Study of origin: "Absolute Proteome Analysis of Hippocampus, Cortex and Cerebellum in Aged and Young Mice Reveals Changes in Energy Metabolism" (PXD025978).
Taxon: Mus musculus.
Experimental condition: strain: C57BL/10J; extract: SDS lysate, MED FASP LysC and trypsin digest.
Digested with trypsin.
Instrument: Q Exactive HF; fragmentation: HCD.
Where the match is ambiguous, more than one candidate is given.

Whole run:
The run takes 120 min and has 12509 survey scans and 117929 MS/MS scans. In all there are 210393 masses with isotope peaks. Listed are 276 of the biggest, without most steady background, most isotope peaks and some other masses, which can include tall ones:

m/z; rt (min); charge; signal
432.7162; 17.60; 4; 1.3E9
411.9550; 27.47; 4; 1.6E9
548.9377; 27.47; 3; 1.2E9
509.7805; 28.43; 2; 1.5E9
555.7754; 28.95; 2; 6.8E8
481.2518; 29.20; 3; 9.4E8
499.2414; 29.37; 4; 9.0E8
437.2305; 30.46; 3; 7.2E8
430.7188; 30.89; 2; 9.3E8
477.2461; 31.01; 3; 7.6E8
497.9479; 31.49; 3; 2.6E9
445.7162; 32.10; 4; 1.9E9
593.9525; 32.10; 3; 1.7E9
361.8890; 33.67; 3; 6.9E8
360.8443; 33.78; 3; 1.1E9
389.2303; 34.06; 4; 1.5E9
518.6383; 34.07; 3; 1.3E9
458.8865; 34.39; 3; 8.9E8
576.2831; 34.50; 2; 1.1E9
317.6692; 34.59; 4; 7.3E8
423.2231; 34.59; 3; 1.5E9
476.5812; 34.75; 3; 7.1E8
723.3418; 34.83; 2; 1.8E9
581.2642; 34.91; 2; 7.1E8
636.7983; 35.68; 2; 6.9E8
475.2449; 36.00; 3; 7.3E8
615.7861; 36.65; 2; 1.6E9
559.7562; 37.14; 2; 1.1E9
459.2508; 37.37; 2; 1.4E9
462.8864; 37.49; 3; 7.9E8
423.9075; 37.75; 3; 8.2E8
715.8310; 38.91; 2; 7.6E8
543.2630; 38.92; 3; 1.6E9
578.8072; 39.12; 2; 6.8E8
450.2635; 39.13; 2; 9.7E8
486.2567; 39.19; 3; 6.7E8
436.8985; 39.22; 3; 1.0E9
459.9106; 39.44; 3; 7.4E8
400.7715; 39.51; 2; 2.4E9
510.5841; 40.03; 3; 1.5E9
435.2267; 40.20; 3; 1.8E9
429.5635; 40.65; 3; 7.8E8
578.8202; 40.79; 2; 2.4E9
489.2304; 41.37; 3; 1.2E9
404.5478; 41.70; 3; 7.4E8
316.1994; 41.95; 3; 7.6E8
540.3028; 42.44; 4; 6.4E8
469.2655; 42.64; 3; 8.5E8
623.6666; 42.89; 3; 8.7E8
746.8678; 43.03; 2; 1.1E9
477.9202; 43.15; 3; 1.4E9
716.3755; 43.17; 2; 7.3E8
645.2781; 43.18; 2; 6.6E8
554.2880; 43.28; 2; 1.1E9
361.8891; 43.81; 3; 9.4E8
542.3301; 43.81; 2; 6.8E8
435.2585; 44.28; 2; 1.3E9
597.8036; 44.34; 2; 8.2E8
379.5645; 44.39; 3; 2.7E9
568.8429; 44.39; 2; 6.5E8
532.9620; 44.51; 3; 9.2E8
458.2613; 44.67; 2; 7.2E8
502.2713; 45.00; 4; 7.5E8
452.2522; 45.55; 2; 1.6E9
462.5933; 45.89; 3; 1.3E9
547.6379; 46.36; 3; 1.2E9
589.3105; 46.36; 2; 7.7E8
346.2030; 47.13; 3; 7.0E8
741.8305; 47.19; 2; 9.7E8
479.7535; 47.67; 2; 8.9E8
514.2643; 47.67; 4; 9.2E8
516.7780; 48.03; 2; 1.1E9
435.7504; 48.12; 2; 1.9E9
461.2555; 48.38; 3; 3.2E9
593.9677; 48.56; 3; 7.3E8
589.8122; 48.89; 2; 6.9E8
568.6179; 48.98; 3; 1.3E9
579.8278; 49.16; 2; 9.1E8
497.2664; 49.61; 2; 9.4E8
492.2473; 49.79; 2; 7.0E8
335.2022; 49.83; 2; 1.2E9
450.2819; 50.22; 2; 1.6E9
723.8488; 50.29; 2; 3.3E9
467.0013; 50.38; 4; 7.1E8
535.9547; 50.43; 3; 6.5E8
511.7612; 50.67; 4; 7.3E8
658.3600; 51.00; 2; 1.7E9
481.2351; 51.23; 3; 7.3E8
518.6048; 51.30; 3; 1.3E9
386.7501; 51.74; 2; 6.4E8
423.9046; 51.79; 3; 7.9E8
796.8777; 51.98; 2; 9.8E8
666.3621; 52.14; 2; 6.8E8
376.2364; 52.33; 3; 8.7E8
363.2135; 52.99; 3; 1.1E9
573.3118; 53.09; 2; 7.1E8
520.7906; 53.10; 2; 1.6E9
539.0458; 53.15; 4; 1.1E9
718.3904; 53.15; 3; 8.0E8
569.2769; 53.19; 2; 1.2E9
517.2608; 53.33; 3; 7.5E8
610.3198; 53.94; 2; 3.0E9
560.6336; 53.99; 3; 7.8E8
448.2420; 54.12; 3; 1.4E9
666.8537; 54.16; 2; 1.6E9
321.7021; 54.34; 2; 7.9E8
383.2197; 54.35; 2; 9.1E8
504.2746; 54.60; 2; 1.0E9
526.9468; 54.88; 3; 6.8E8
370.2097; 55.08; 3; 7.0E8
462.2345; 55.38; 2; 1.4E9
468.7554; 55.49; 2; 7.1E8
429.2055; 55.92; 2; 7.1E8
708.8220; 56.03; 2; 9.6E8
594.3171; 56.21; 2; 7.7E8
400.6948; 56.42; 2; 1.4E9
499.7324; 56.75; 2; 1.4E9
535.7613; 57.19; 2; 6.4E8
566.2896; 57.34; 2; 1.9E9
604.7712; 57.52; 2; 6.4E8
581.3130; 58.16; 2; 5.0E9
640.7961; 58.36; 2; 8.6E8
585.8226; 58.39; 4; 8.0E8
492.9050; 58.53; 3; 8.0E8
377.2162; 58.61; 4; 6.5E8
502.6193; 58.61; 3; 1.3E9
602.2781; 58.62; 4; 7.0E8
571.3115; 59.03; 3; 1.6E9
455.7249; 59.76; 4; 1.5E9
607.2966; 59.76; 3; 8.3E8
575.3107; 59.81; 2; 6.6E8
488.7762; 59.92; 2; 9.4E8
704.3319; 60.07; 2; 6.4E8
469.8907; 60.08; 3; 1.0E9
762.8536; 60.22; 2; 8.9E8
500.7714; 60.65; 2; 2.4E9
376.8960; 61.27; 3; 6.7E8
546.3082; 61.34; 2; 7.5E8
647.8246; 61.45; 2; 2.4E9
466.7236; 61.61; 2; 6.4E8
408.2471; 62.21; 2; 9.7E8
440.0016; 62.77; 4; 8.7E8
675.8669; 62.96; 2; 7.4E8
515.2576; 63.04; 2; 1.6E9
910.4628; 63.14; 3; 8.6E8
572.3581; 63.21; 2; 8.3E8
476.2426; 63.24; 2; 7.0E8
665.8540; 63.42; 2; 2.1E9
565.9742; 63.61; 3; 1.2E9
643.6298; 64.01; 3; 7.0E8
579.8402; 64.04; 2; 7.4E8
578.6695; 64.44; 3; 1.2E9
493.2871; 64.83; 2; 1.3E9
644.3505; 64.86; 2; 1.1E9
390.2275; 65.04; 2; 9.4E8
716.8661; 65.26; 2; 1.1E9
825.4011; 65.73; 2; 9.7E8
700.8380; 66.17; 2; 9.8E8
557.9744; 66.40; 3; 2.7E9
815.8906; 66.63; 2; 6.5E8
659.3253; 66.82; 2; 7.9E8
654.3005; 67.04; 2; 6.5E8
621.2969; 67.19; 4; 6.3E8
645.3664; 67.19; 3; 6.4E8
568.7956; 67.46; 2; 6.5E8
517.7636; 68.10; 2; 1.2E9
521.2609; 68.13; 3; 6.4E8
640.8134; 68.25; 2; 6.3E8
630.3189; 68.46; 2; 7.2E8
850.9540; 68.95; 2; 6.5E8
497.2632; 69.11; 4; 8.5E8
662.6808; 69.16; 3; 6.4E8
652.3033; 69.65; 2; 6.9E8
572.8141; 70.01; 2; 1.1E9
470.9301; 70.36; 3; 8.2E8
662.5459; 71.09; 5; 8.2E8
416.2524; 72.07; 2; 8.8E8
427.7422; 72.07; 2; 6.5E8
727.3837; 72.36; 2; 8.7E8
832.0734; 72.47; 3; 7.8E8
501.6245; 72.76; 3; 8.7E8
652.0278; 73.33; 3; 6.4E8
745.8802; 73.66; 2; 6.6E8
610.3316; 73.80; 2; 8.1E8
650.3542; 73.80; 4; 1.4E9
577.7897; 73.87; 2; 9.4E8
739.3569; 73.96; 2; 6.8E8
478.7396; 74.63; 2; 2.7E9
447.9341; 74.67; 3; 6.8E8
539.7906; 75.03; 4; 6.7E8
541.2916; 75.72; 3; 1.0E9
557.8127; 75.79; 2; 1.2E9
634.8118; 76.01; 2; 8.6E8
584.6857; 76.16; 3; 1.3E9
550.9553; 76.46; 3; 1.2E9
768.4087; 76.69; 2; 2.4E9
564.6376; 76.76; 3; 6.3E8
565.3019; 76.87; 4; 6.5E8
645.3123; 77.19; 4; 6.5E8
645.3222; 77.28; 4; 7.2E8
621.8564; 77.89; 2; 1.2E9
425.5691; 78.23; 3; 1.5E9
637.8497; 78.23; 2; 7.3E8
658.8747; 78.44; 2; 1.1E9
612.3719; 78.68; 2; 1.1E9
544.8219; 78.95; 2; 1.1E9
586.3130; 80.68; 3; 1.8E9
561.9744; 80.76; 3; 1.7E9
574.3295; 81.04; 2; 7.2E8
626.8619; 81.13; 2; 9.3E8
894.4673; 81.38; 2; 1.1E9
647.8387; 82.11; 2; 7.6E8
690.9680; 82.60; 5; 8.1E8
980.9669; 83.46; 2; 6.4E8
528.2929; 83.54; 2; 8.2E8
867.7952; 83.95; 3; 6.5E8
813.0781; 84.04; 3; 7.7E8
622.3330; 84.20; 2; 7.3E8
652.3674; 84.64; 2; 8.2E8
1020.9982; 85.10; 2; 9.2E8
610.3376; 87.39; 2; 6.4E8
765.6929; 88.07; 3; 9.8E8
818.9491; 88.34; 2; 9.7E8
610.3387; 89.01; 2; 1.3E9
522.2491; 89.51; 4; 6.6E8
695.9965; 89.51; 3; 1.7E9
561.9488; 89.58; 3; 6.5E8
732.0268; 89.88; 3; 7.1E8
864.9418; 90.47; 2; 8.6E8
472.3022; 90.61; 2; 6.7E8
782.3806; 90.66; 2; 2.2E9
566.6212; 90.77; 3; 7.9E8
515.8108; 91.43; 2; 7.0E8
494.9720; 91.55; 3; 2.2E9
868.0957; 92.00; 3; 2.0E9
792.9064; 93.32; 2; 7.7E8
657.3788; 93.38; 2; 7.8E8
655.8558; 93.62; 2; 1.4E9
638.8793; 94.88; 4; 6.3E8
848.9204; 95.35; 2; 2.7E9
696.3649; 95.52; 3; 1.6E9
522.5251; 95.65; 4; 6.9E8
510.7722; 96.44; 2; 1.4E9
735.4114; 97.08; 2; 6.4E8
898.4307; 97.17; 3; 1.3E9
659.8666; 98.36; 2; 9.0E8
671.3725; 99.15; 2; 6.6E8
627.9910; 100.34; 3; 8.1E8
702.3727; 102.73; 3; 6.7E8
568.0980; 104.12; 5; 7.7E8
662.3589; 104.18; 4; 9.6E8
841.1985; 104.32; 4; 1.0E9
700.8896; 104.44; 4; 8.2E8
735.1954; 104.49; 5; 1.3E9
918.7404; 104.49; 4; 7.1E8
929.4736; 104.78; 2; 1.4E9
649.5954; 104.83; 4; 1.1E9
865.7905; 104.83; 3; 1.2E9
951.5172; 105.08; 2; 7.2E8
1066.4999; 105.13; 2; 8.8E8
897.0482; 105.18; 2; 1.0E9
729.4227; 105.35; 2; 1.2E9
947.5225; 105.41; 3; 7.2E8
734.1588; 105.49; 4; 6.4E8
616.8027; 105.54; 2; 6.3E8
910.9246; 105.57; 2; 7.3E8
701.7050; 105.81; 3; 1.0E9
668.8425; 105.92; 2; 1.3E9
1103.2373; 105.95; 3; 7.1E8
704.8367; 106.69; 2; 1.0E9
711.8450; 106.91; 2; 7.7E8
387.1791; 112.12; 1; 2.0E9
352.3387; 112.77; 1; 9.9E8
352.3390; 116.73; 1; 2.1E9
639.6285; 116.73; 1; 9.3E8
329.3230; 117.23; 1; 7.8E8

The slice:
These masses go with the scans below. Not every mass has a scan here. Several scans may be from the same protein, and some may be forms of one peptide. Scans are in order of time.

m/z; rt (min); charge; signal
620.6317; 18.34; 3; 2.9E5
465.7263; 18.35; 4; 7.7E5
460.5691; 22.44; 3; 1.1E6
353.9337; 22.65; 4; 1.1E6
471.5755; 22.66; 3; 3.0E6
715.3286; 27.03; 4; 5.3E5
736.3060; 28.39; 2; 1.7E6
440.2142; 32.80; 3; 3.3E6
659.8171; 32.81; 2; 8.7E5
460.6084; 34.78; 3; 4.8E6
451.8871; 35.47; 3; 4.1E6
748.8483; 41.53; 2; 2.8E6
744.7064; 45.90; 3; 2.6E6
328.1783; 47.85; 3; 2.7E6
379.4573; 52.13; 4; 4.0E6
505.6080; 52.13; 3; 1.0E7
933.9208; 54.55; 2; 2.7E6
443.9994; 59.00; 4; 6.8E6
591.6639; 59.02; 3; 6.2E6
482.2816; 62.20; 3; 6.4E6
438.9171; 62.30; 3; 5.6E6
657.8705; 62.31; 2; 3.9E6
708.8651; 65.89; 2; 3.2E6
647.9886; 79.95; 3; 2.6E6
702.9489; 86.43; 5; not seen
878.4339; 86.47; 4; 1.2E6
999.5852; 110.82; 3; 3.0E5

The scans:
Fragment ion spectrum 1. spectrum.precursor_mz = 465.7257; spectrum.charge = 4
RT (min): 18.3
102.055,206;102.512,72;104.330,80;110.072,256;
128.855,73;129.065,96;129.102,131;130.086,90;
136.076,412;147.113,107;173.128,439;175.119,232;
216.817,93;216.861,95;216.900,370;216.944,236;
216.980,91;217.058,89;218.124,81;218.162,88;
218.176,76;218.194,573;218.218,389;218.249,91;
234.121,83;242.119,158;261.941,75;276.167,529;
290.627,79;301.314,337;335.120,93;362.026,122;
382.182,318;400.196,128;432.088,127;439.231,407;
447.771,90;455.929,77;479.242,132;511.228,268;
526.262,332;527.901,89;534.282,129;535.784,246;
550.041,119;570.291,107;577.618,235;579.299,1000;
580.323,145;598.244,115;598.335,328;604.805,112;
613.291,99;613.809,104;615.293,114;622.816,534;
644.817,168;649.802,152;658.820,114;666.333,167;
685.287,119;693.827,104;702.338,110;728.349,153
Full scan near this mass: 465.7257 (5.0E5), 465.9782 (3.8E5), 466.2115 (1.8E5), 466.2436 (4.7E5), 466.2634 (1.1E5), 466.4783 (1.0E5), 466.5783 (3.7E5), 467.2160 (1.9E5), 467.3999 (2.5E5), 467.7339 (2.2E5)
First choice: ENRESSSLRTSSSYTR
How sure: 99%
Protein: Protein phosphatase 1 regulatory subunit 12A (Ppp1r12a, Q9DBR7)
Marked peaks:
102.055	a1
136.076	Imm-Y
175.119	y1
276.167	y2
382.182	b3-H2O
400.196	b3
439.231	y3
479.242	y8 2+
511.228	b4-H2O
526.262	y4
535.784	y9 2+
570.291	y10-H2O 2+
577.618	y15 3+
579.299	y10 2+
613.291	y5
613.809	y11-H2O 2+
615.293	b11-H2O 2+
622.816	y11 2+
658.820	b12-H2O 2+
666.333	y12 2+
685.287	b6-H2O

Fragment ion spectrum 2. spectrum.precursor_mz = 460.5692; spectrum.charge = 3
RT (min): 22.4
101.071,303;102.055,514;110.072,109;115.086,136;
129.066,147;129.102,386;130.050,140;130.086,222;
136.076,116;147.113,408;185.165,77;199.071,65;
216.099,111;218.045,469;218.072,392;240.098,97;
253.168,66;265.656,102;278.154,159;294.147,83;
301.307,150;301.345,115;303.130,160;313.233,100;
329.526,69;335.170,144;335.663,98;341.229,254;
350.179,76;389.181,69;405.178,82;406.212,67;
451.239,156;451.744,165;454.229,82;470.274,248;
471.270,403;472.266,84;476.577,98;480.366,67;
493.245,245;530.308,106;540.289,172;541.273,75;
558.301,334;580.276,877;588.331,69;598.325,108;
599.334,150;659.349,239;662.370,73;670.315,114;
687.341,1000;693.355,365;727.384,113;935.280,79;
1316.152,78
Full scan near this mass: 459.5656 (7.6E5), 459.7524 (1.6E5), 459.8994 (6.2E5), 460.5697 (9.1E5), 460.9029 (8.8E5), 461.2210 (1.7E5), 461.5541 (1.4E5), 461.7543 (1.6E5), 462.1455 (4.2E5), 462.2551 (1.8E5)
First choice: IRSNSEISSQMK
How sure: 99%
Protein: Adenomatous polyposis coli protein (Apc, Q61315)
Marked peaks:
101.071	Imm-Q
102.055	Imm-E
129.102	y1-H2O
130.086	y1-NH3
147.113	y1
216.099	internal-SQ
253.168	b2-NH3
278.154	y2
303.130	internal-SSQ
335.170	b6-H2O 2+
335.663	b6-NH3 2+
389.181	y3-NH3
406.212	y3
471.270	b4
493.245	y4
530.308	a5
540.289	b5-H2O
541.273	b5-NH3
558.301	b5
580.276	y5
659.349	a6
670.315	b6-NH3
687.341	b6
693.355	y6

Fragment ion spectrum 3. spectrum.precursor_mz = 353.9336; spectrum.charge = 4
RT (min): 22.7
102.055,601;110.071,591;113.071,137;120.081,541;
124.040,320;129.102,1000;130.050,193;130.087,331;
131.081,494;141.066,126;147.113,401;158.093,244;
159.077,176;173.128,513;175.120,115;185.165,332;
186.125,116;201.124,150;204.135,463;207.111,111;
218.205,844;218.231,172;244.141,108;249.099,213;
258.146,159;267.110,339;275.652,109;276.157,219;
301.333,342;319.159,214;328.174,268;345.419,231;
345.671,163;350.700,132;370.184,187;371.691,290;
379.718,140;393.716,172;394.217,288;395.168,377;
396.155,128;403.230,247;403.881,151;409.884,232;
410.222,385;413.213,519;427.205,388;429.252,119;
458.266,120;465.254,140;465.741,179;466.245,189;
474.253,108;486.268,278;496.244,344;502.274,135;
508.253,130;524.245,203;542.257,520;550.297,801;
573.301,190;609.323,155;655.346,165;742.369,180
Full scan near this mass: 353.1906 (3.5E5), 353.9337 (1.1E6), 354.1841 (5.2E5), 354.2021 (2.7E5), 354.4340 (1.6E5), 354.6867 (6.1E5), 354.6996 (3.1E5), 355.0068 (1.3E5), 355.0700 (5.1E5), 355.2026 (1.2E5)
First choice: NASRIESLEHEK
How sure: 99%
Protein: Protein phosphatase 1 regulatory subunit 12A (Ppp1r12a, Q9DBR7)
Marked peaks:
102.055	Imm-E
110.071	Imm-H
129.102	y1-H2O
130.087	y1-NH3
147.113	y1
158.093	a2
207.111	y3 2+
258.146	y2-H2O
276.157	y2
328.174	y5 2+
371.691	y6 2+
409.884	y10 3+
413.213	y3
427.205	y7-H2O 2+
486.268	internal-SRIE
524.245	y4-H2O
542.257	y4
655.346	y5
742.369	y6

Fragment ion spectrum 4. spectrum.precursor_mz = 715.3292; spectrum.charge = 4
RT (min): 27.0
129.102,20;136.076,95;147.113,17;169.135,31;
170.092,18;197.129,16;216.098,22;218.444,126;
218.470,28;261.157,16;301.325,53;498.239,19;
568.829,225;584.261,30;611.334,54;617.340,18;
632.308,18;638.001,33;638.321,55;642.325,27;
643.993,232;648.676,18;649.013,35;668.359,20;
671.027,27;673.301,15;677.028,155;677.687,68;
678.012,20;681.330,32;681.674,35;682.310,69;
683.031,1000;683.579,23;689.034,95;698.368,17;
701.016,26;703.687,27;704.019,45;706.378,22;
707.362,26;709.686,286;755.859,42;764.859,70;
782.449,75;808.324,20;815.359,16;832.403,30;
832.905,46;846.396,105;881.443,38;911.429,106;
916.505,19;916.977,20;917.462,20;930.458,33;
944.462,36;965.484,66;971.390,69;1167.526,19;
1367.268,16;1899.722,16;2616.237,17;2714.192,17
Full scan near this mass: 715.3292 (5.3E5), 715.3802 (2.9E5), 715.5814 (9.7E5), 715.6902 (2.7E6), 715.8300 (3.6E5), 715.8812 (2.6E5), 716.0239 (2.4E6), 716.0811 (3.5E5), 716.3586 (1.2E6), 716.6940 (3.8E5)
First choice: QNEQRQARSQNTSYPVYSENTDDK
How sure: 90%
Protein: Adenomatous polyposis coli protein (Apc, Q61315)
Marked peaks:
129.102	y1-H2O
136.076	Imm-Y
147.113	y1
584.261	y10 2+
755.859	b13-H2O 2+
764.859	b13 2+
808.324	y7
846.396	b14 2+
944.462	b16 2+
971.390	y8
1167.526	y10
2616.237	y22

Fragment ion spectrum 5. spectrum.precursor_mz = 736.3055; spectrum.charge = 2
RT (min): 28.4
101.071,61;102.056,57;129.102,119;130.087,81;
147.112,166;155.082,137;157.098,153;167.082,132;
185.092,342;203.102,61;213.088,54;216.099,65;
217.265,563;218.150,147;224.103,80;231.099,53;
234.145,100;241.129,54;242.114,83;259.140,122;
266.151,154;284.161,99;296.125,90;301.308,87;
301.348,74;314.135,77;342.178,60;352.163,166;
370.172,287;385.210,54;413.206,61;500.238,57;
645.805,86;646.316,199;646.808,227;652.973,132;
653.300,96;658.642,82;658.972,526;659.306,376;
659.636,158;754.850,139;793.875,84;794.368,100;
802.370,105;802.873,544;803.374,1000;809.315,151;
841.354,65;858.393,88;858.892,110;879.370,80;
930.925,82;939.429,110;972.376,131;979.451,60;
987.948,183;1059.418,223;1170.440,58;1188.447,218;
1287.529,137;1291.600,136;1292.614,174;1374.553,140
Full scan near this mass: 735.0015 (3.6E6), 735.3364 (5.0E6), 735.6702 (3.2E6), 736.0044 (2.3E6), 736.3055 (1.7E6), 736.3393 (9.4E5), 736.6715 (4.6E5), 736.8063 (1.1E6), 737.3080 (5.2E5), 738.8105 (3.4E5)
First choice: PSVESYSEDDESK
How sure: 99%
Protein: Adenomatous polyposis coli protein (Apc, Q61315)
Marked peaks:
102.056	Imm-E
129.102	y1-H2O
130.087	y1-NH3
147.112	y1
157.098	a2
167.082	b2-H2O
185.092	b2
234.145	y2
266.151	b3-H2O
284.161	b3
385.210	a4
413.206	b4
500.238	b5
809.315	y7
879.370	b8
972.376	y8
1059.418	y9
1170.440	y10-H2O
1188.447	y10
1287.529	y11
1374.553	y12

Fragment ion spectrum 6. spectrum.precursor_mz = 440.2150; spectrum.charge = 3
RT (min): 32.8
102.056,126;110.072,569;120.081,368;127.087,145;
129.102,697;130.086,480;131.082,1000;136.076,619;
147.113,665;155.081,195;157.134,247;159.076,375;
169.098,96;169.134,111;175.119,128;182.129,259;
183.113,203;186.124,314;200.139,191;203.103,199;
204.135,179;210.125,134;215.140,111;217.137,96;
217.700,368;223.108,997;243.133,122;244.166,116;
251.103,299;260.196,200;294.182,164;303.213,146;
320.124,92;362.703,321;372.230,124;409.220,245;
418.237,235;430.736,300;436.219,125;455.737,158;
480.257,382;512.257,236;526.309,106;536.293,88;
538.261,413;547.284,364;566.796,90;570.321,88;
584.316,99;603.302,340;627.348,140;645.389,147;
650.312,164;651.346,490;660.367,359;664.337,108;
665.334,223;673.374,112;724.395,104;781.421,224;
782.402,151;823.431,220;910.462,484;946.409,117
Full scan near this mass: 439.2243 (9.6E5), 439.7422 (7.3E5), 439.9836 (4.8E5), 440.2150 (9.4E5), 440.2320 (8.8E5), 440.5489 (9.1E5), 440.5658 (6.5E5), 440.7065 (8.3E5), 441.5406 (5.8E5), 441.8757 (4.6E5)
First choice: SASYSYLEDRK
How sure: 99%
Protein: Protein phosphatase 1 regulatory subunit 12A (Ppp1r12a, Q9DBR7)
Marked peaks:
102.056	Imm-E
129.102	y1-H2O
130.086	y1-NH3
131.082	a2
136.076	Imm-Y
147.113	y1
159.076	b2
303.213	y2
418.237	y3
455.737	y7 2+
547.284	y4
660.367	y5
823.431	y6
910.462	y7

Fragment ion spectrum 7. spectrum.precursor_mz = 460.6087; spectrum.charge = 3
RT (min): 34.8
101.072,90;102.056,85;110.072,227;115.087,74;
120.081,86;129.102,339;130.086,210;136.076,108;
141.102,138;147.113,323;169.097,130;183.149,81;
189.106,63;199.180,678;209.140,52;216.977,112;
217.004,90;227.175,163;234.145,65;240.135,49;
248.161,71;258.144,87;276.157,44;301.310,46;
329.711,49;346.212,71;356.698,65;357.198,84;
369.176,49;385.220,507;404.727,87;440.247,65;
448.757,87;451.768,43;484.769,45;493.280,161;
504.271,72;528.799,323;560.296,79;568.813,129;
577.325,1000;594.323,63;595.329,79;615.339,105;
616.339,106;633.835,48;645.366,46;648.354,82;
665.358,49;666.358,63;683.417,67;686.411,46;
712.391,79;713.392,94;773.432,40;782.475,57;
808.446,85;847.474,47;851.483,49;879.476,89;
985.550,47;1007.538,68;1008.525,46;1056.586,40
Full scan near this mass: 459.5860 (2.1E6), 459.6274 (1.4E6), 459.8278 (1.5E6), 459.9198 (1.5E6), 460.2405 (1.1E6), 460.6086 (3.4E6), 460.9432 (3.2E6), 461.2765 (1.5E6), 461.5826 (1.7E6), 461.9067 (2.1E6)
First choice: LLPAQNRLQAQK
How sure: 90%
Protein: Adenomatous polyposis coli protein (Apc, Q61315)
Marked peaks:
101.072	Imm-Q
129.102	y1-H2O
130.086	y1-NH3
141.102	internal-PA-CO
147.113	y1
169.097	internal-PA
199.180	a2
227.175	b2
258.144	y2-NH3
346.212	y3
385.220	y10 3+
484.769	y8-NH3 2+
493.280	y8 2+
528.799	y9 2+
568.813	y10-NH3 2+
577.325	y10 2+
985.550	y8
1056.586	y9
Another precursor seems to contribute: KPPAAEAPPLEEK, 3+, precursor 459.59. Ions: y2 276.157, b6 594.323, y5 615.339, b7 665.358, y6 712.391

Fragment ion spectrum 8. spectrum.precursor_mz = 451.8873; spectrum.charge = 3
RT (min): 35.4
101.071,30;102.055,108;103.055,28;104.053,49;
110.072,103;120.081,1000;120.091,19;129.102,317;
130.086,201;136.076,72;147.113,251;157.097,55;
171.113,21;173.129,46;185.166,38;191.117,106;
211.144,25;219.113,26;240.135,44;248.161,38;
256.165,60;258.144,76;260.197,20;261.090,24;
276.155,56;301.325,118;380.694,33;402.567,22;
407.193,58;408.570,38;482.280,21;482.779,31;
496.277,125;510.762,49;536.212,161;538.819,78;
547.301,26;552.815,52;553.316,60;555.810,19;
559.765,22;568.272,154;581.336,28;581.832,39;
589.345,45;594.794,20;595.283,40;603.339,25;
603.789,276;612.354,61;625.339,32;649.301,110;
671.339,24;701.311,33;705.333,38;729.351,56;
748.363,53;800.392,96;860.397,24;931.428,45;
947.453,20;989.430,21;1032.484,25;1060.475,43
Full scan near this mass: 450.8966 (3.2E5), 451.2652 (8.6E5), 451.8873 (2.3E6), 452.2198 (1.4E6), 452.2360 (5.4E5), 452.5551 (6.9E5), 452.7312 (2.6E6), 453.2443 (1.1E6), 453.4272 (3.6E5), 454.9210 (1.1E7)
First choice: FADRSQLEMEK
How sure: 99%
Protein: Protein phosphatase 1 regulatory subunit 12A (Ppp1r12a, Q9DBR7)
Marked peaks:
101.071	Imm-Q
102.055	Imm-E
104.053	Imm-M
120.081	Imm-F
129.102	y1-H2O
130.086	y1-NH3
147.113	y1
191.117	a2
219.113	b2
258.144	y2-H2O
261.090	internal-EM
276.155	y2
407.193	y3
510.762	y8 2+
559.765	y9-NH3 2+
568.272	y9 2+
594.794	y10-H2O 2+
595.283	y10-NH3 2+
603.789	y10 2+
705.333	b6
800.392	b7-H2O
947.453	b8
1060.475	b9-H2O
Another precursor seems to contribute: GVVLGGCGDK, 2+, precursor 452.73. Ions: b2 157.097, b3 256.165, y6 536.212, y7 649.301, y8 748.363

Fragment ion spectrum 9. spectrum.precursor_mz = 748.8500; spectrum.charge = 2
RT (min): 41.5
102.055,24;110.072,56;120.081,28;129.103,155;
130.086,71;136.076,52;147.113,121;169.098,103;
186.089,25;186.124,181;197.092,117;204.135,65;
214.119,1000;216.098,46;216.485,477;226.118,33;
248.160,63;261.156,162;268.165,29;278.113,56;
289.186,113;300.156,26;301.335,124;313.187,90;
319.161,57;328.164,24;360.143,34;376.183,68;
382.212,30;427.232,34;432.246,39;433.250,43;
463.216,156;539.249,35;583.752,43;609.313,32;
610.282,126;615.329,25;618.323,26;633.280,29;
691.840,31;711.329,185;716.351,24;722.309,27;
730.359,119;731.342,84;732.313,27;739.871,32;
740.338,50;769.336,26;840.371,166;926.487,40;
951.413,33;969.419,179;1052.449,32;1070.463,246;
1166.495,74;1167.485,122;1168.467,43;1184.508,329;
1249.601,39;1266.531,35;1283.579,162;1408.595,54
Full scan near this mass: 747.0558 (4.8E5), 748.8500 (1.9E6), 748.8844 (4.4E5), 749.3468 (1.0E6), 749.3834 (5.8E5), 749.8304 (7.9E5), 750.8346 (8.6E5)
First choice: VNVNTEETFSDNK
How sure: 99%
Protein: Adenomatous polyposis coli protein (Apc, Q61315)
Marked peaks:
102.055	Imm-E
120.081	Imm-F
129.103	y1-H2O
130.086	y1-NH3
147.113	y1
186.124	a2
197.092	b2-NH3
214.119	b2
216.098	internal-NT
261.156	y2
313.187	b3
328.164	internal-NVN
360.143	internal-TEE
376.183	y3
427.232	b4
463.216	y4
583.752	y10-H2O 2+
610.282	y5
633.280	y11-H2O 2+
711.329	y6
740.338	parent-NH3 2+
769.336	b7-NH3
840.371	y7
951.413	y8-H2O
969.419	y8
1052.449	y9-H2O
1070.463	y9
1166.495	y10-H2O
1167.485	y10-NH3
1184.508	y10
1283.579	y11

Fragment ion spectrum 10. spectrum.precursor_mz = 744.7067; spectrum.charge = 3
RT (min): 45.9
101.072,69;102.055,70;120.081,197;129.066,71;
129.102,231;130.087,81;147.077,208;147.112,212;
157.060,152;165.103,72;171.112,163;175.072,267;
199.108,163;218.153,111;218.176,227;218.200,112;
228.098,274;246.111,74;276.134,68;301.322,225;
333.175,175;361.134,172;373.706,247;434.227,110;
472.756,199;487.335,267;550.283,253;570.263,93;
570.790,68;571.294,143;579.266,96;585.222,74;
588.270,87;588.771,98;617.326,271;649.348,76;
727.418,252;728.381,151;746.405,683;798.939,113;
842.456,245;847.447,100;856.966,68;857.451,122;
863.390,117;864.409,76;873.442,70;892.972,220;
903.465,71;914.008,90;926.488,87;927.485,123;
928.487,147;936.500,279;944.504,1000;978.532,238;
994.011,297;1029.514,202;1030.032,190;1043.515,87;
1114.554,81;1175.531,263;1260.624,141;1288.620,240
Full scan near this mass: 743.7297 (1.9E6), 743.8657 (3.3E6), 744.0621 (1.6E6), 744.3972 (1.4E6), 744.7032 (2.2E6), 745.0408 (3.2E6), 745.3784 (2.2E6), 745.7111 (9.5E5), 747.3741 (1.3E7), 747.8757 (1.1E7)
First choice: SSADSTSARPSQIPTPVSTNTK
How sure: 99%
Protein: Adenomatous polyposis coli protein (Apc, Q61315)
Marked peaks:
101.072	Imm-Q
129.102	y1-H2O
130.087	y1-NH3
147.077	a2
147.112	y1
157.060	b2-H2O
171.112	internal-PT-CO
175.072	b2
199.108	internal-PT
228.098	b3-H2O
246.111	b3
361.134	b4
373.706	y7 2+
472.756	y9 2+
550.283	y5
579.266	b12-H2O 2+
588.270	b12 2+
588.771	b12 2+ M+1
649.348	y6
728.381	y7-H2O
746.405	y7
798.939	y15 2+
842.456	y16 2+
847.447	y8
863.390	b9
892.972	y17 2+
926.488	y9-H2O
927.485	y9-NH3
936.500	y18 2+
944.504	y9
994.011	y19 2+
1029.514	y20 2+
1043.515	b21 2+
1175.531	b12
1260.624	a13
1288.620	b13

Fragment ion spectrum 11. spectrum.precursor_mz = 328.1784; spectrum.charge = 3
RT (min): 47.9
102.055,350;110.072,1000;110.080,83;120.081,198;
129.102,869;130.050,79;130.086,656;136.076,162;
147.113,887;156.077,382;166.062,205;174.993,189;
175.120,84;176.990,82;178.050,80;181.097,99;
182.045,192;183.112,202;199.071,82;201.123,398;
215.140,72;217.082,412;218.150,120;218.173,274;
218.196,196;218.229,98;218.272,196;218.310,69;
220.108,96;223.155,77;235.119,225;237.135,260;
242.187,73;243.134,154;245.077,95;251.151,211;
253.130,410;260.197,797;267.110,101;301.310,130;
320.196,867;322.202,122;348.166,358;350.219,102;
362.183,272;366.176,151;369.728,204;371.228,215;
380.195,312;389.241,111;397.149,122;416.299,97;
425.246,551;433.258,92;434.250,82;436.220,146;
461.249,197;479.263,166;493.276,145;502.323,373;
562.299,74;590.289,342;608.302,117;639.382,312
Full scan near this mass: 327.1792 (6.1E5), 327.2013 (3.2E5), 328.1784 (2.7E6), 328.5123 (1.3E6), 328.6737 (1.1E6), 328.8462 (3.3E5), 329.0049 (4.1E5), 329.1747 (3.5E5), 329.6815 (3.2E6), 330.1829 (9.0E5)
First choice: HVIEDEIK
How sure: 90%
Protein: Adenomatous polyposis coli protein (Apc, Q61315)
Marked peaks:
102.055	Imm-E
110.072	Imm-H
129.102	y1-H2O
130.086	y1-NH3
147.113	y1
237.135	b2
242.187	y2-H2O
260.197	y2
350.219	b3
371.228	y3-H2O
389.241	y3
461.249	b4-H2O
479.263	b4

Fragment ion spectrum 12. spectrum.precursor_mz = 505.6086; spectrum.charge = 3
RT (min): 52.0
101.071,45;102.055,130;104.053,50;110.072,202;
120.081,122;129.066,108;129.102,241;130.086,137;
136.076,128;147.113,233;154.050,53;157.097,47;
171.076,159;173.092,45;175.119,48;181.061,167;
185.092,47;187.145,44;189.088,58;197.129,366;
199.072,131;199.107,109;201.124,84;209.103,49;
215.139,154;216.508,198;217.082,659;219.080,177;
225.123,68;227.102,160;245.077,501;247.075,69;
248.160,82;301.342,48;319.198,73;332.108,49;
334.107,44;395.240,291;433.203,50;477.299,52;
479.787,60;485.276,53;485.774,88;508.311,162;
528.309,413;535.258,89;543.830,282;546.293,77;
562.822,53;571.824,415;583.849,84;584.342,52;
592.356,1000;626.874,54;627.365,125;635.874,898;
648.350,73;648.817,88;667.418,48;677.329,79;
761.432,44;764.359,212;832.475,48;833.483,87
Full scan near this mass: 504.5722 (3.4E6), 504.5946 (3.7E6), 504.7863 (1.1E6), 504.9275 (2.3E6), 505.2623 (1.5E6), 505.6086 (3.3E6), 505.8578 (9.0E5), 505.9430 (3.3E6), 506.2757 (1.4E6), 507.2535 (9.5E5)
First choice: DESPASWRLGLRK
How sure: 90%
Protein: Protein phosphatase 1 regulatory subunit 12A (Ppp1r12a, Q9DBR7)
Marked peaks:
102.055	Imm-E
129.102	y1-H2O
130.086	y1-NH3
147.113	y1
157.097	internal-SP-CO
185.092	internal-SP
217.082	a2
245.077	b2
332.108	b3
395.240	y10 3+
508.311	y8 2+
543.830	y9 2+
583.849	y10-NH3 2+
592.356	y10 2+
627.365	y11-NH3 2+
635.874	y11 2+

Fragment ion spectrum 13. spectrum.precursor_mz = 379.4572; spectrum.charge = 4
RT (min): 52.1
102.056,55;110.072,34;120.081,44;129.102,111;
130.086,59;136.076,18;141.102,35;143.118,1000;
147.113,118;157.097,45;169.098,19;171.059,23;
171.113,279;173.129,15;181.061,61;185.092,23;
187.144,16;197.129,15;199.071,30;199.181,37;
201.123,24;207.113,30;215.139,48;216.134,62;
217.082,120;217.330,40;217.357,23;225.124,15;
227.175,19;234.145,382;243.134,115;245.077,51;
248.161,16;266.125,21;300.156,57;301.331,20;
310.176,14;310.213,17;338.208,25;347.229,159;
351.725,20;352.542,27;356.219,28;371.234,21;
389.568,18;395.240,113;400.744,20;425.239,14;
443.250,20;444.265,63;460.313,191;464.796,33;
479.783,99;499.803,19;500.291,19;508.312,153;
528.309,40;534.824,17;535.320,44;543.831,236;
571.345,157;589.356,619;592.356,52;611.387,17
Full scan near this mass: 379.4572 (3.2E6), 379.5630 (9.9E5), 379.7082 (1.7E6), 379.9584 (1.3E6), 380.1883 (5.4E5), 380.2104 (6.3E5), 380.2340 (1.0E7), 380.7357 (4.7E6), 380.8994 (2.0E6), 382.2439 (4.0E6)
Same neutral mass as scan 12, in a different charge state and at about the same time. Shared peaks include that scan's b2, y1, y8 2+, y9 2+, y10 2+ and y10 3+.
First choice: DESPASWRLGLRK
How sure: 99%
Protein: Protein phosphatase 1 regulatory subunit 12A (Ppp1r12a, Q9DBR7)
Marked peaks:
102.056	Imm-E
129.102	y1-H2O
130.086	y1-NH3
147.113	y1
217.082	a2
245.077	b2
395.240	y10 3+
464.796	y7 2+
499.803	y8-NH3 2+
508.312	y8 2+
534.824	y9-H2O 2+
535.320	y9-NH3 2+
543.831	y9 2+
592.356	y10 2+

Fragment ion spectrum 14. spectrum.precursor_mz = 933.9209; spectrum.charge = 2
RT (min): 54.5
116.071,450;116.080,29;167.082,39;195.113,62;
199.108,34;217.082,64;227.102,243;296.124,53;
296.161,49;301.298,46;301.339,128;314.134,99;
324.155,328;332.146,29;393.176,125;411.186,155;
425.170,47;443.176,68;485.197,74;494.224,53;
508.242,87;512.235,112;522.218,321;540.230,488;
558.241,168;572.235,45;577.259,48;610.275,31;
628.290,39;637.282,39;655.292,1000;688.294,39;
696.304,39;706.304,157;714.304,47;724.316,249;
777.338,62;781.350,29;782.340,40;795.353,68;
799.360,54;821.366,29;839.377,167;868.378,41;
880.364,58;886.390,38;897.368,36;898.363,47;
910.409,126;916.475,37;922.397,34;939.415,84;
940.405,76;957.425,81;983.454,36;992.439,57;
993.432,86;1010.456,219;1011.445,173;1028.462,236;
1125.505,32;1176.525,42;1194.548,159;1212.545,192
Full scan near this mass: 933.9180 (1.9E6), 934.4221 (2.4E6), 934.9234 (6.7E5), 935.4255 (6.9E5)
First choice: LGGSPTN[+0.9840]GNSAAPSPPESEP
How sure: 90%
Protein: Diphosphoinositol polyphosphate phosphohydrolase 3-alpha (Nudt10, P0C027)
Marked peaks:
116.071	y1
195.113	internal-PP
199.108	internal-PT
217.082	internal-TN[+0.9840]
227.102	y2-H2O
314.134	y3-H2O
324.155	internal-PPE
332.146	y3
411.186	internal-SPPE
443.176	y4-H2O
485.197	internal-PTN[+0.9840]GN
508.242	internal-PSPPE
540.230	y5-H2O
558.241	y5
610.275	b7-H2O
628.290	b7
637.282	y6-H2O
655.292	y6
724.316	y7-H2O
781.350	b9-H2O
782.340	b9-NH3
799.360	b9
821.366	y8-H2O
839.377	y8
868.378	b10-H2O
886.390	b10
910.409	y9
939.415	b11-H2O
940.405	b11-NH3
957.425	b11
1010.456	b12-H2O
1011.445	b12-NH3
1028.462	b12
1125.505	b13
1194.548	b14-H2O
1212.545	b14

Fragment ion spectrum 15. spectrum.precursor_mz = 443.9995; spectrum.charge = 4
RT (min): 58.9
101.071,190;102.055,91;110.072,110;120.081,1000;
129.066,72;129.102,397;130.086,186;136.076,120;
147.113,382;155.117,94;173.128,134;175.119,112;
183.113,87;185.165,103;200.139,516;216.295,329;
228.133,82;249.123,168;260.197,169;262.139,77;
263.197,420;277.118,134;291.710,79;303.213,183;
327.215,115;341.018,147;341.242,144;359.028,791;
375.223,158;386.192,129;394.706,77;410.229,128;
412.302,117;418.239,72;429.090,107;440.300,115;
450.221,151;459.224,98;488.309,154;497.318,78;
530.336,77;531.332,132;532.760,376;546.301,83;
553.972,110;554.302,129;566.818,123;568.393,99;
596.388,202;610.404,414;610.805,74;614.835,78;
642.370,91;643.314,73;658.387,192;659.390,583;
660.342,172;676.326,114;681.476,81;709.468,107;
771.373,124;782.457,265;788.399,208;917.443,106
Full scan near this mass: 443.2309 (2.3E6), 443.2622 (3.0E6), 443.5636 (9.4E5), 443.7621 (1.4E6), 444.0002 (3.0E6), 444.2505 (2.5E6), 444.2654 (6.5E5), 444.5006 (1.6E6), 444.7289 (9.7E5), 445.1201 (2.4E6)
First choice: LGRLLGVFEQNQDRK
How sure: 99%
Protein: Diphosphoinositol polyphosphate phosphohydrolase 3-alpha (Nudt10, P0C027)
Marked peaks:
101.071	Imm-Q
102.055	Imm-E
120.081	Imm-F
129.102	y1-H2O
130.086	y1-NH3
147.113	y1
303.213	y2
327.215	b3
386.192	y6-NH3 2+
394.706	y6 2+
412.302	a4
418.239	y3
440.300	b4
450.221	y7-H2O 2+
459.224	y7 2+
532.760	y8 2+
546.301	y4
553.972	y14 3+
554.302	y14 3+ M+1
610.404	b6
610.805	y10 2+
643.314	y5-NH3
660.342	y5
681.476	a7
709.468	b7
771.373	y6-NH3
788.399	y6
917.443	y7

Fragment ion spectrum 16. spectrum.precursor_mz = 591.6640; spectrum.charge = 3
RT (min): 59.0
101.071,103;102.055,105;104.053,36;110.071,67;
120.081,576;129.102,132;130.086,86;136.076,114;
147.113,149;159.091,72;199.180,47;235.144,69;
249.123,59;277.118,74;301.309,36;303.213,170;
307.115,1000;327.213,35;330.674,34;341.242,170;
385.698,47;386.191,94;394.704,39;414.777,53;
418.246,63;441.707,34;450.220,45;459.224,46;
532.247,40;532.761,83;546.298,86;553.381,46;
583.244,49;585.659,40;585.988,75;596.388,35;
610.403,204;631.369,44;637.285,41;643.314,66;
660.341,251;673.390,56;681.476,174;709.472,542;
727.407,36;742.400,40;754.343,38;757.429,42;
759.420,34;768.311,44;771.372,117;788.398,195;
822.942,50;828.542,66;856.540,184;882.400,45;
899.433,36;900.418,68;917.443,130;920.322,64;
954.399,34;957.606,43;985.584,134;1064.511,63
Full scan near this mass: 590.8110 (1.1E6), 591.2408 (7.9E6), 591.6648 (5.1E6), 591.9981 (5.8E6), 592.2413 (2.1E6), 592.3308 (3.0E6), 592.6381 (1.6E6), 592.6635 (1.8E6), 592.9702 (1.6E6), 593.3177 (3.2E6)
The same neutral mass as scan 15, in a different charge state and at about the same time. Shared peaks include scan 15's y2, y4, y5, y6, y6 2+, y7, y7 2+ and y8 2+.
First choice: LGRLLGVFEQNQDRK
How sure: 99%
Protein: Diphosphoinositol polyphosphate phosphohydrolase 3-alpha (Nudt10, P0C027)
Marked peaks:
101.071	Imm-Q
102.055	Imm-E
120.081	Imm-F
129.102	y1-H2O
130.086	y1-NH3
147.113	y1
249.123	internal-FE-CO
277.118	internal-FE
303.213	y2
327.213	b3
330.674	y5 2+
385.698	y6-H2O 2+
386.191	y6-NH3 2+
394.704	y6 2+
450.220	y7-H2O 2+
459.224	y7 2+
532.761	y8 2+
546.298	y4
553.381	b5
585.659	parent-H2O 3+
585.988	parent-NH3 3+
610.403	b6
643.314	y5-NH3
660.341	y5
681.476	a7
709.472	b7
771.372	y6-NH3
788.398	y6
828.542	a8
856.540	b8
899.433	y7-H2O
900.418	y7-NH3
917.443	y7
985.584	b9
1064.511	y8

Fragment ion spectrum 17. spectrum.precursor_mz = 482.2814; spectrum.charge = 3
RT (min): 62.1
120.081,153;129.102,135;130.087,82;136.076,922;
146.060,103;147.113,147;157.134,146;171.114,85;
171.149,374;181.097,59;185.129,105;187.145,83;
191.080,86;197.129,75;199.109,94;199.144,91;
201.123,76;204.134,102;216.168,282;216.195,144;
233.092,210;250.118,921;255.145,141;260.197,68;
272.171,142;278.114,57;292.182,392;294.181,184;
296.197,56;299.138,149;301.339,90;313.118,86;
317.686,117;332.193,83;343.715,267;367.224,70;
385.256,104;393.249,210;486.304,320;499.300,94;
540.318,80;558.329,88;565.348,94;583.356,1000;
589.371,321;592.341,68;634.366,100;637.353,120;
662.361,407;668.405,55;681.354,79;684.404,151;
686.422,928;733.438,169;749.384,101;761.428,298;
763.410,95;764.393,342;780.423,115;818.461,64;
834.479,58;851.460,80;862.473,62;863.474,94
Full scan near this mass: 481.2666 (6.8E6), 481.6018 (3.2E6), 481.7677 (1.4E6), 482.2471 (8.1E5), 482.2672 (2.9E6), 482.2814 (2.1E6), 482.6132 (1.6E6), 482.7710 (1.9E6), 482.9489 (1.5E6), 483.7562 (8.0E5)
First choice: GTRLAYVTPTIPR
How sure: 99%
Protein: Protein phosphatase 1 regulatory subunit 12A (Ppp1r12a, Q9DBR7)
Marked peaks:
136.076	Imm-Y
255.145	y2-NH3
272.171	y2
292.182	y5 2+
385.256	y3
486.304	y4
499.300	b5
565.348	y5-H2O
583.356	y5
634.366	a6
662.361	b6
684.404	y6
733.438	a7
761.428	b7
834.479	a8
862.473	b8

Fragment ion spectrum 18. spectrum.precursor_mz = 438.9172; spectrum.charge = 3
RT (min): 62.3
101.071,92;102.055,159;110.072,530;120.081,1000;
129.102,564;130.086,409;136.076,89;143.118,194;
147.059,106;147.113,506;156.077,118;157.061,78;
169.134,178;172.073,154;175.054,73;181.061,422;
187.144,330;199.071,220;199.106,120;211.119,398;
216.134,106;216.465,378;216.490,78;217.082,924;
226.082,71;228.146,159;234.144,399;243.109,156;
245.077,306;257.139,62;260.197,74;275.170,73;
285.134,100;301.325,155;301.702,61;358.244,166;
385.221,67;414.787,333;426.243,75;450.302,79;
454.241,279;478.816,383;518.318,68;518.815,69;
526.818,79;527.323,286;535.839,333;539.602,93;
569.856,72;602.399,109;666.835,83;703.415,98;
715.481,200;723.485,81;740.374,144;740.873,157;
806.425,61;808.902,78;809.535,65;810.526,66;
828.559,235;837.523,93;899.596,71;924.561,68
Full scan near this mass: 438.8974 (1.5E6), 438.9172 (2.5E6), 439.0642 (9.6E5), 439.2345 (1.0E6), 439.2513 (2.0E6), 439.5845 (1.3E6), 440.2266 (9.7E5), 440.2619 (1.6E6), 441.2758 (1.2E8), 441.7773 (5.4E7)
First choice: DENGALIRVISK
How sure: 99%
Protein: Protein phosphatase 1 regulatory subunit 12A (Ppp1r12a, Q9DBR7) (or a close relative)
Marked peaks:
102.055	Imm-E
129.102	y1-H2O
130.086	y1-NH3
147.113	y1
216.134	y2-H2O
217.082	a2
234.144	y2
243.109	internal-NGA
245.077	b2
301.702	y5 2+
358.244	y6 2+
414.787	y7 2+
450.302	y8 2+
478.816	y9 2+
527.323	y10-NH3 2+
535.839	y10 2+
602.399	y5
715.481	y6
828.559	y7
899.596	y8

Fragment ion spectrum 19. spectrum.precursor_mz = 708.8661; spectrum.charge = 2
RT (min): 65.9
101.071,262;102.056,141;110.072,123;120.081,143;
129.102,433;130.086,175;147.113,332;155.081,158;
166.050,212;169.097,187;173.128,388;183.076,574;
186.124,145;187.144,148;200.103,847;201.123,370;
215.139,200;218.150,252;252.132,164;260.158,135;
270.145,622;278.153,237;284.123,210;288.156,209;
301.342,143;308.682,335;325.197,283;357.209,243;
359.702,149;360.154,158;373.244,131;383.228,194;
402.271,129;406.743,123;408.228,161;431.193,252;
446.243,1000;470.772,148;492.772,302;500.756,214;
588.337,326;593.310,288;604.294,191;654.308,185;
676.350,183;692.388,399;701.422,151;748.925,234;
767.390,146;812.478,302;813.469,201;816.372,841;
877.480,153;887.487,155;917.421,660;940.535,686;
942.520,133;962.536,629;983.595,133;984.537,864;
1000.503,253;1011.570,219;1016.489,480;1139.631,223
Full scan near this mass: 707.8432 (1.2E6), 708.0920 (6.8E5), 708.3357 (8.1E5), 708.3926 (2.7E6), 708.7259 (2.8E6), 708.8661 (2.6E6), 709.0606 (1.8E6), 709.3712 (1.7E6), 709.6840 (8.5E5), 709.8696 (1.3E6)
First choice: ISSIVTPDLDDNK
How sure: 99%
Protein: Adenomatous polyposis coli protein (Apc, Q61315)
Marked peaks:
129.102	y1-H2O
130.086	y1-NH3
147.113	y1
173.128	a2
201.123	b2
260.158	a3
270.145	b3-H2O
288.156	b3
383.228	b4-H2O
604.294	y5
816.372	y7
917.421	y8
1016.489	y9

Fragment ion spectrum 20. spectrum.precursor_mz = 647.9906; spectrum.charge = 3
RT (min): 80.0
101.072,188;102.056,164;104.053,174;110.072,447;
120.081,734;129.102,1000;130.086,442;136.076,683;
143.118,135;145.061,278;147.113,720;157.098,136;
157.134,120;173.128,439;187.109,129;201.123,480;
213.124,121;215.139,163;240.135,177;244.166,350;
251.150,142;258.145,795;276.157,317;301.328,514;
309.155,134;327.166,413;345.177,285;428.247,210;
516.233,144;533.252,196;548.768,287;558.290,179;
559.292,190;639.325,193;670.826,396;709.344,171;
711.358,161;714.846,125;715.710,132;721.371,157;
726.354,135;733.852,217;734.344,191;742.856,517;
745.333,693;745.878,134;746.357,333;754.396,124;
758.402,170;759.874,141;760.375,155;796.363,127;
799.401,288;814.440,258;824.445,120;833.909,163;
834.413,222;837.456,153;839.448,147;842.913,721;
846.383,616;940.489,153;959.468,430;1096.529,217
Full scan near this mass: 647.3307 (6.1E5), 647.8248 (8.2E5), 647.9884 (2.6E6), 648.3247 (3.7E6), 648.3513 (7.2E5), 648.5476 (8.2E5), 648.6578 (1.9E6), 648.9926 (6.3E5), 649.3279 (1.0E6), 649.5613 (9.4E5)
First choice: SGISLGSPFHLTPDQEEK
How sure: 99%
Protein: Adenomatous polyposis coli protein (Apc, Q61315)
Marked peaks:
101.072	Imm-Q
102.056	Imm-E
110.072	Imm-H
120.081	Imm-F
129.102	y1-H2O
130.086	y1-NH3
145.061	b2
147.113	y1
173.128	internal-IS-CO
201.123	internal-IS
215.139	internal-LT
240.135	b3-H2O
251.150	internal-HL
258.145	b3
276.157	y2
327.166	b4-H2O
345.177	b4
516.233	y4-NH3
533.252	y4
548.768	y9 2+
670.826	y11 2+
733.852	y13-H2O 2+
734.344	y13-NH3 2+
742.856	y13 2+
745.333	y6
760.375	b15-H2O 2+
799.401	y14 2+
833.909	b16 2+
834.413	b16 2+ M+1
842.913	y15 2+
846.383	y7
959.468	y8
1096.529	y9

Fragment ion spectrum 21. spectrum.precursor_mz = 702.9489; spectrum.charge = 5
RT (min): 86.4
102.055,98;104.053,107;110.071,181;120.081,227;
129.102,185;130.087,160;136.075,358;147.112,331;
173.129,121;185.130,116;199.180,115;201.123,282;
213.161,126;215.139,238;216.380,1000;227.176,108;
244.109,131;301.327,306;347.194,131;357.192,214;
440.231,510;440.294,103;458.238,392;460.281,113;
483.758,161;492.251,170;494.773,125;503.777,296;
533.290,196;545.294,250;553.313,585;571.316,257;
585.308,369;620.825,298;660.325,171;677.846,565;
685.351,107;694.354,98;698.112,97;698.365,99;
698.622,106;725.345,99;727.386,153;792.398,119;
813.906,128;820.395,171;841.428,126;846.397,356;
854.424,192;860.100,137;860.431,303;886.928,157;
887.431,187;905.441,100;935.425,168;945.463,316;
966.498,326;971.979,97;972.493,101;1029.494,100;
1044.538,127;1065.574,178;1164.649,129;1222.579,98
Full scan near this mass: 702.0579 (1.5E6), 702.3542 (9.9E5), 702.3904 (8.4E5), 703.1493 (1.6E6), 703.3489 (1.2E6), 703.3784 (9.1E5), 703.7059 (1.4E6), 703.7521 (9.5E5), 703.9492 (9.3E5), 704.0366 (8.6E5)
First choice: LLH[+15.9949]RGADINYANVDGLTALHQACIDDNVDMVK
How sure: 35%
Protein: Protein phosphatase 1 regulatory subunit 12A (Ppp1r12a, Q9DBR7), if the peptide is right
Marked peaks:
104.053	Imm-M
110.071	Imm-H
129.102	y1-H2O
130.087	y1-NH3
136.075	Imm-Y
147.112	y1
199.180	a2
227.176	b2
492.251	y4
494.773	b9-H2O 2+
503.777	b9 2+
585.308	b10 2+
620.825	b11 2+
677.846	b12 2+
727.386	b13 2+
820.395	y7
886.928	y16 2+
887.431	y16 2+ M+1
935.425	y8
971.979	y18 2+
1029.494	y19 2+

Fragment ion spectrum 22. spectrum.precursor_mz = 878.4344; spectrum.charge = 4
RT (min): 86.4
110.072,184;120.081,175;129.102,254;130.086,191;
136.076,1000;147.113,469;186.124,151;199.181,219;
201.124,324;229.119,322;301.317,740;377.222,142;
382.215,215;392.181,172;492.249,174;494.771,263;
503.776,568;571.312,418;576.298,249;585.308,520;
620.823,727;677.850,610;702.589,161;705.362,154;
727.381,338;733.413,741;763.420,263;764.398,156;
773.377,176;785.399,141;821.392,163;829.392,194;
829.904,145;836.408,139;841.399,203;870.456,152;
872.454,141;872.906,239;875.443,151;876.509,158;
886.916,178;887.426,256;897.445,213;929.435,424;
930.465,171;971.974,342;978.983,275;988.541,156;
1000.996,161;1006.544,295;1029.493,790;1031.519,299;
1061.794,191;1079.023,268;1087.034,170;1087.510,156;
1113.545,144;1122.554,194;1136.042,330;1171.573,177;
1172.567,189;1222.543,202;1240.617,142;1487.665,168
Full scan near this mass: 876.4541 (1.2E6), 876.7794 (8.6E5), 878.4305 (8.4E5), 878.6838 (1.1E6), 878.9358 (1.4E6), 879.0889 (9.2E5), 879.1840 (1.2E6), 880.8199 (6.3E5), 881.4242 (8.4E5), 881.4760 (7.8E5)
First choice: unknown

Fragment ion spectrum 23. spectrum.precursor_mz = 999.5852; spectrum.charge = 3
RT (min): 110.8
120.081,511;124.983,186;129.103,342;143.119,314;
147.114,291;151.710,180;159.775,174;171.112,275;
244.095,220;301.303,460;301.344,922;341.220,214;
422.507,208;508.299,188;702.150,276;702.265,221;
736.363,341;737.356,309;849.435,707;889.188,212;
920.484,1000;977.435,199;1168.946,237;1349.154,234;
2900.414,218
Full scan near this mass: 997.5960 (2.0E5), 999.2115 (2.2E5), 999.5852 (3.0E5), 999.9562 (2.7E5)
First choice: no confident match

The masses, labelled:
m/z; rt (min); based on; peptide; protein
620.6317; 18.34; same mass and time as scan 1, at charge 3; ENRESSSLRTSSSYTR; Ppp1r12a
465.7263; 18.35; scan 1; ENRESSSLRTSSSYTR; Ppp1r12a
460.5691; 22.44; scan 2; IRSNSEISSQMK; Apc
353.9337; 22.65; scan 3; NASRIESLEHEK; Ppp1r12a
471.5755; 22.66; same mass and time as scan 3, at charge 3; NASRIESLEHEK; Ppp1r12a
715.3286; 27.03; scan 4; QNEQRQARSQNTSYPVYSENTDDK; Apc
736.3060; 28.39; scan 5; PSVESYSEDDESK; Apc
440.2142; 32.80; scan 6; SASYSYLEDRK; Ppp1r12a
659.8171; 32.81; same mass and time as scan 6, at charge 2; SASYSYLEDRK; Ppp1r12a
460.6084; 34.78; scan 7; LLPAQNRLQAQK; Apc
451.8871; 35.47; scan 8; FADRSQLEMEK; Ppp1r12a
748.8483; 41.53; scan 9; VNVNTEETFSDNK; Apc
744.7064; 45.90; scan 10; SSADSTSARPSQIPTPVSTNTK; Apc
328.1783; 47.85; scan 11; HVIEDEIK; Apc
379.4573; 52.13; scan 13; DESPASWRLGLRK; Ppp1r12a
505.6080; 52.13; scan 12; DESPASWRLGLRK; Ppp1r12a
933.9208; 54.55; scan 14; LGGSPTN[+0.9840]GNSAAPSPPESEP; Nudt10
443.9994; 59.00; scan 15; LGRLLGVFEQNQDRK; Nudt10
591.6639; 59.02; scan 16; LGRLLGVFEQNQDRK; Nudt10
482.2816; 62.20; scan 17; GTRLAYVTPTIPR; Ppp1r12a
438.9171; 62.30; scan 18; DENGALIRVISK; Ppp1r12a (or a close relative)
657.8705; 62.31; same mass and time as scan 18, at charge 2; DENGALIRVISK; Ppp1r12a (or a close relative)
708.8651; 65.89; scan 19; ISSIVTPDLDDNK; Apc
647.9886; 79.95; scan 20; SGISLGSPFHLTPDQEEK; Apc
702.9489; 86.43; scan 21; LLH[+15.9949]RGADINYANVDGLTALHQACIDDNVDMVK (only a guess); Ppp1r12a, if the peptide is right
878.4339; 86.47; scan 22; unassigned; -
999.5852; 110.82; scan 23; unassigned; -

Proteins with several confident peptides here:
- Scans 1, 3, 6, 8, 12, 13, 17 and 18: 7 peptides of Protein phosphatase 1 regulatory subunit 12A (Ppp1r12a, Q9DBR7). These scans cover residues 330-341, 430-442, 491-503, 515-530, 907-917, 973-983 and 1015-1026 of its 1029 residues. 1 of the peptides could also come from a close relative. Scan 21 may belong here too.
- Scans 2, 4, 5, 7, 9, 10, 11, 19 and 20: 9 peptides of Adenomatous polyposis coli protein (Apc, Q61315). These scans cover residues 979-991, 1052-1083, 1615-1626, 1703-1715, 1795-1807, 2140-2157, 2203-2214 and 2795-2816 of its 2845 residues.
- Scans 14, 15 and 16: 2 peptides of Diphosphoinositol polyphosphate phosphohydrolase 3-alpha (Nudt10, P0C027). These scans cover residues 76-90 and 145-164 of its 164 residues.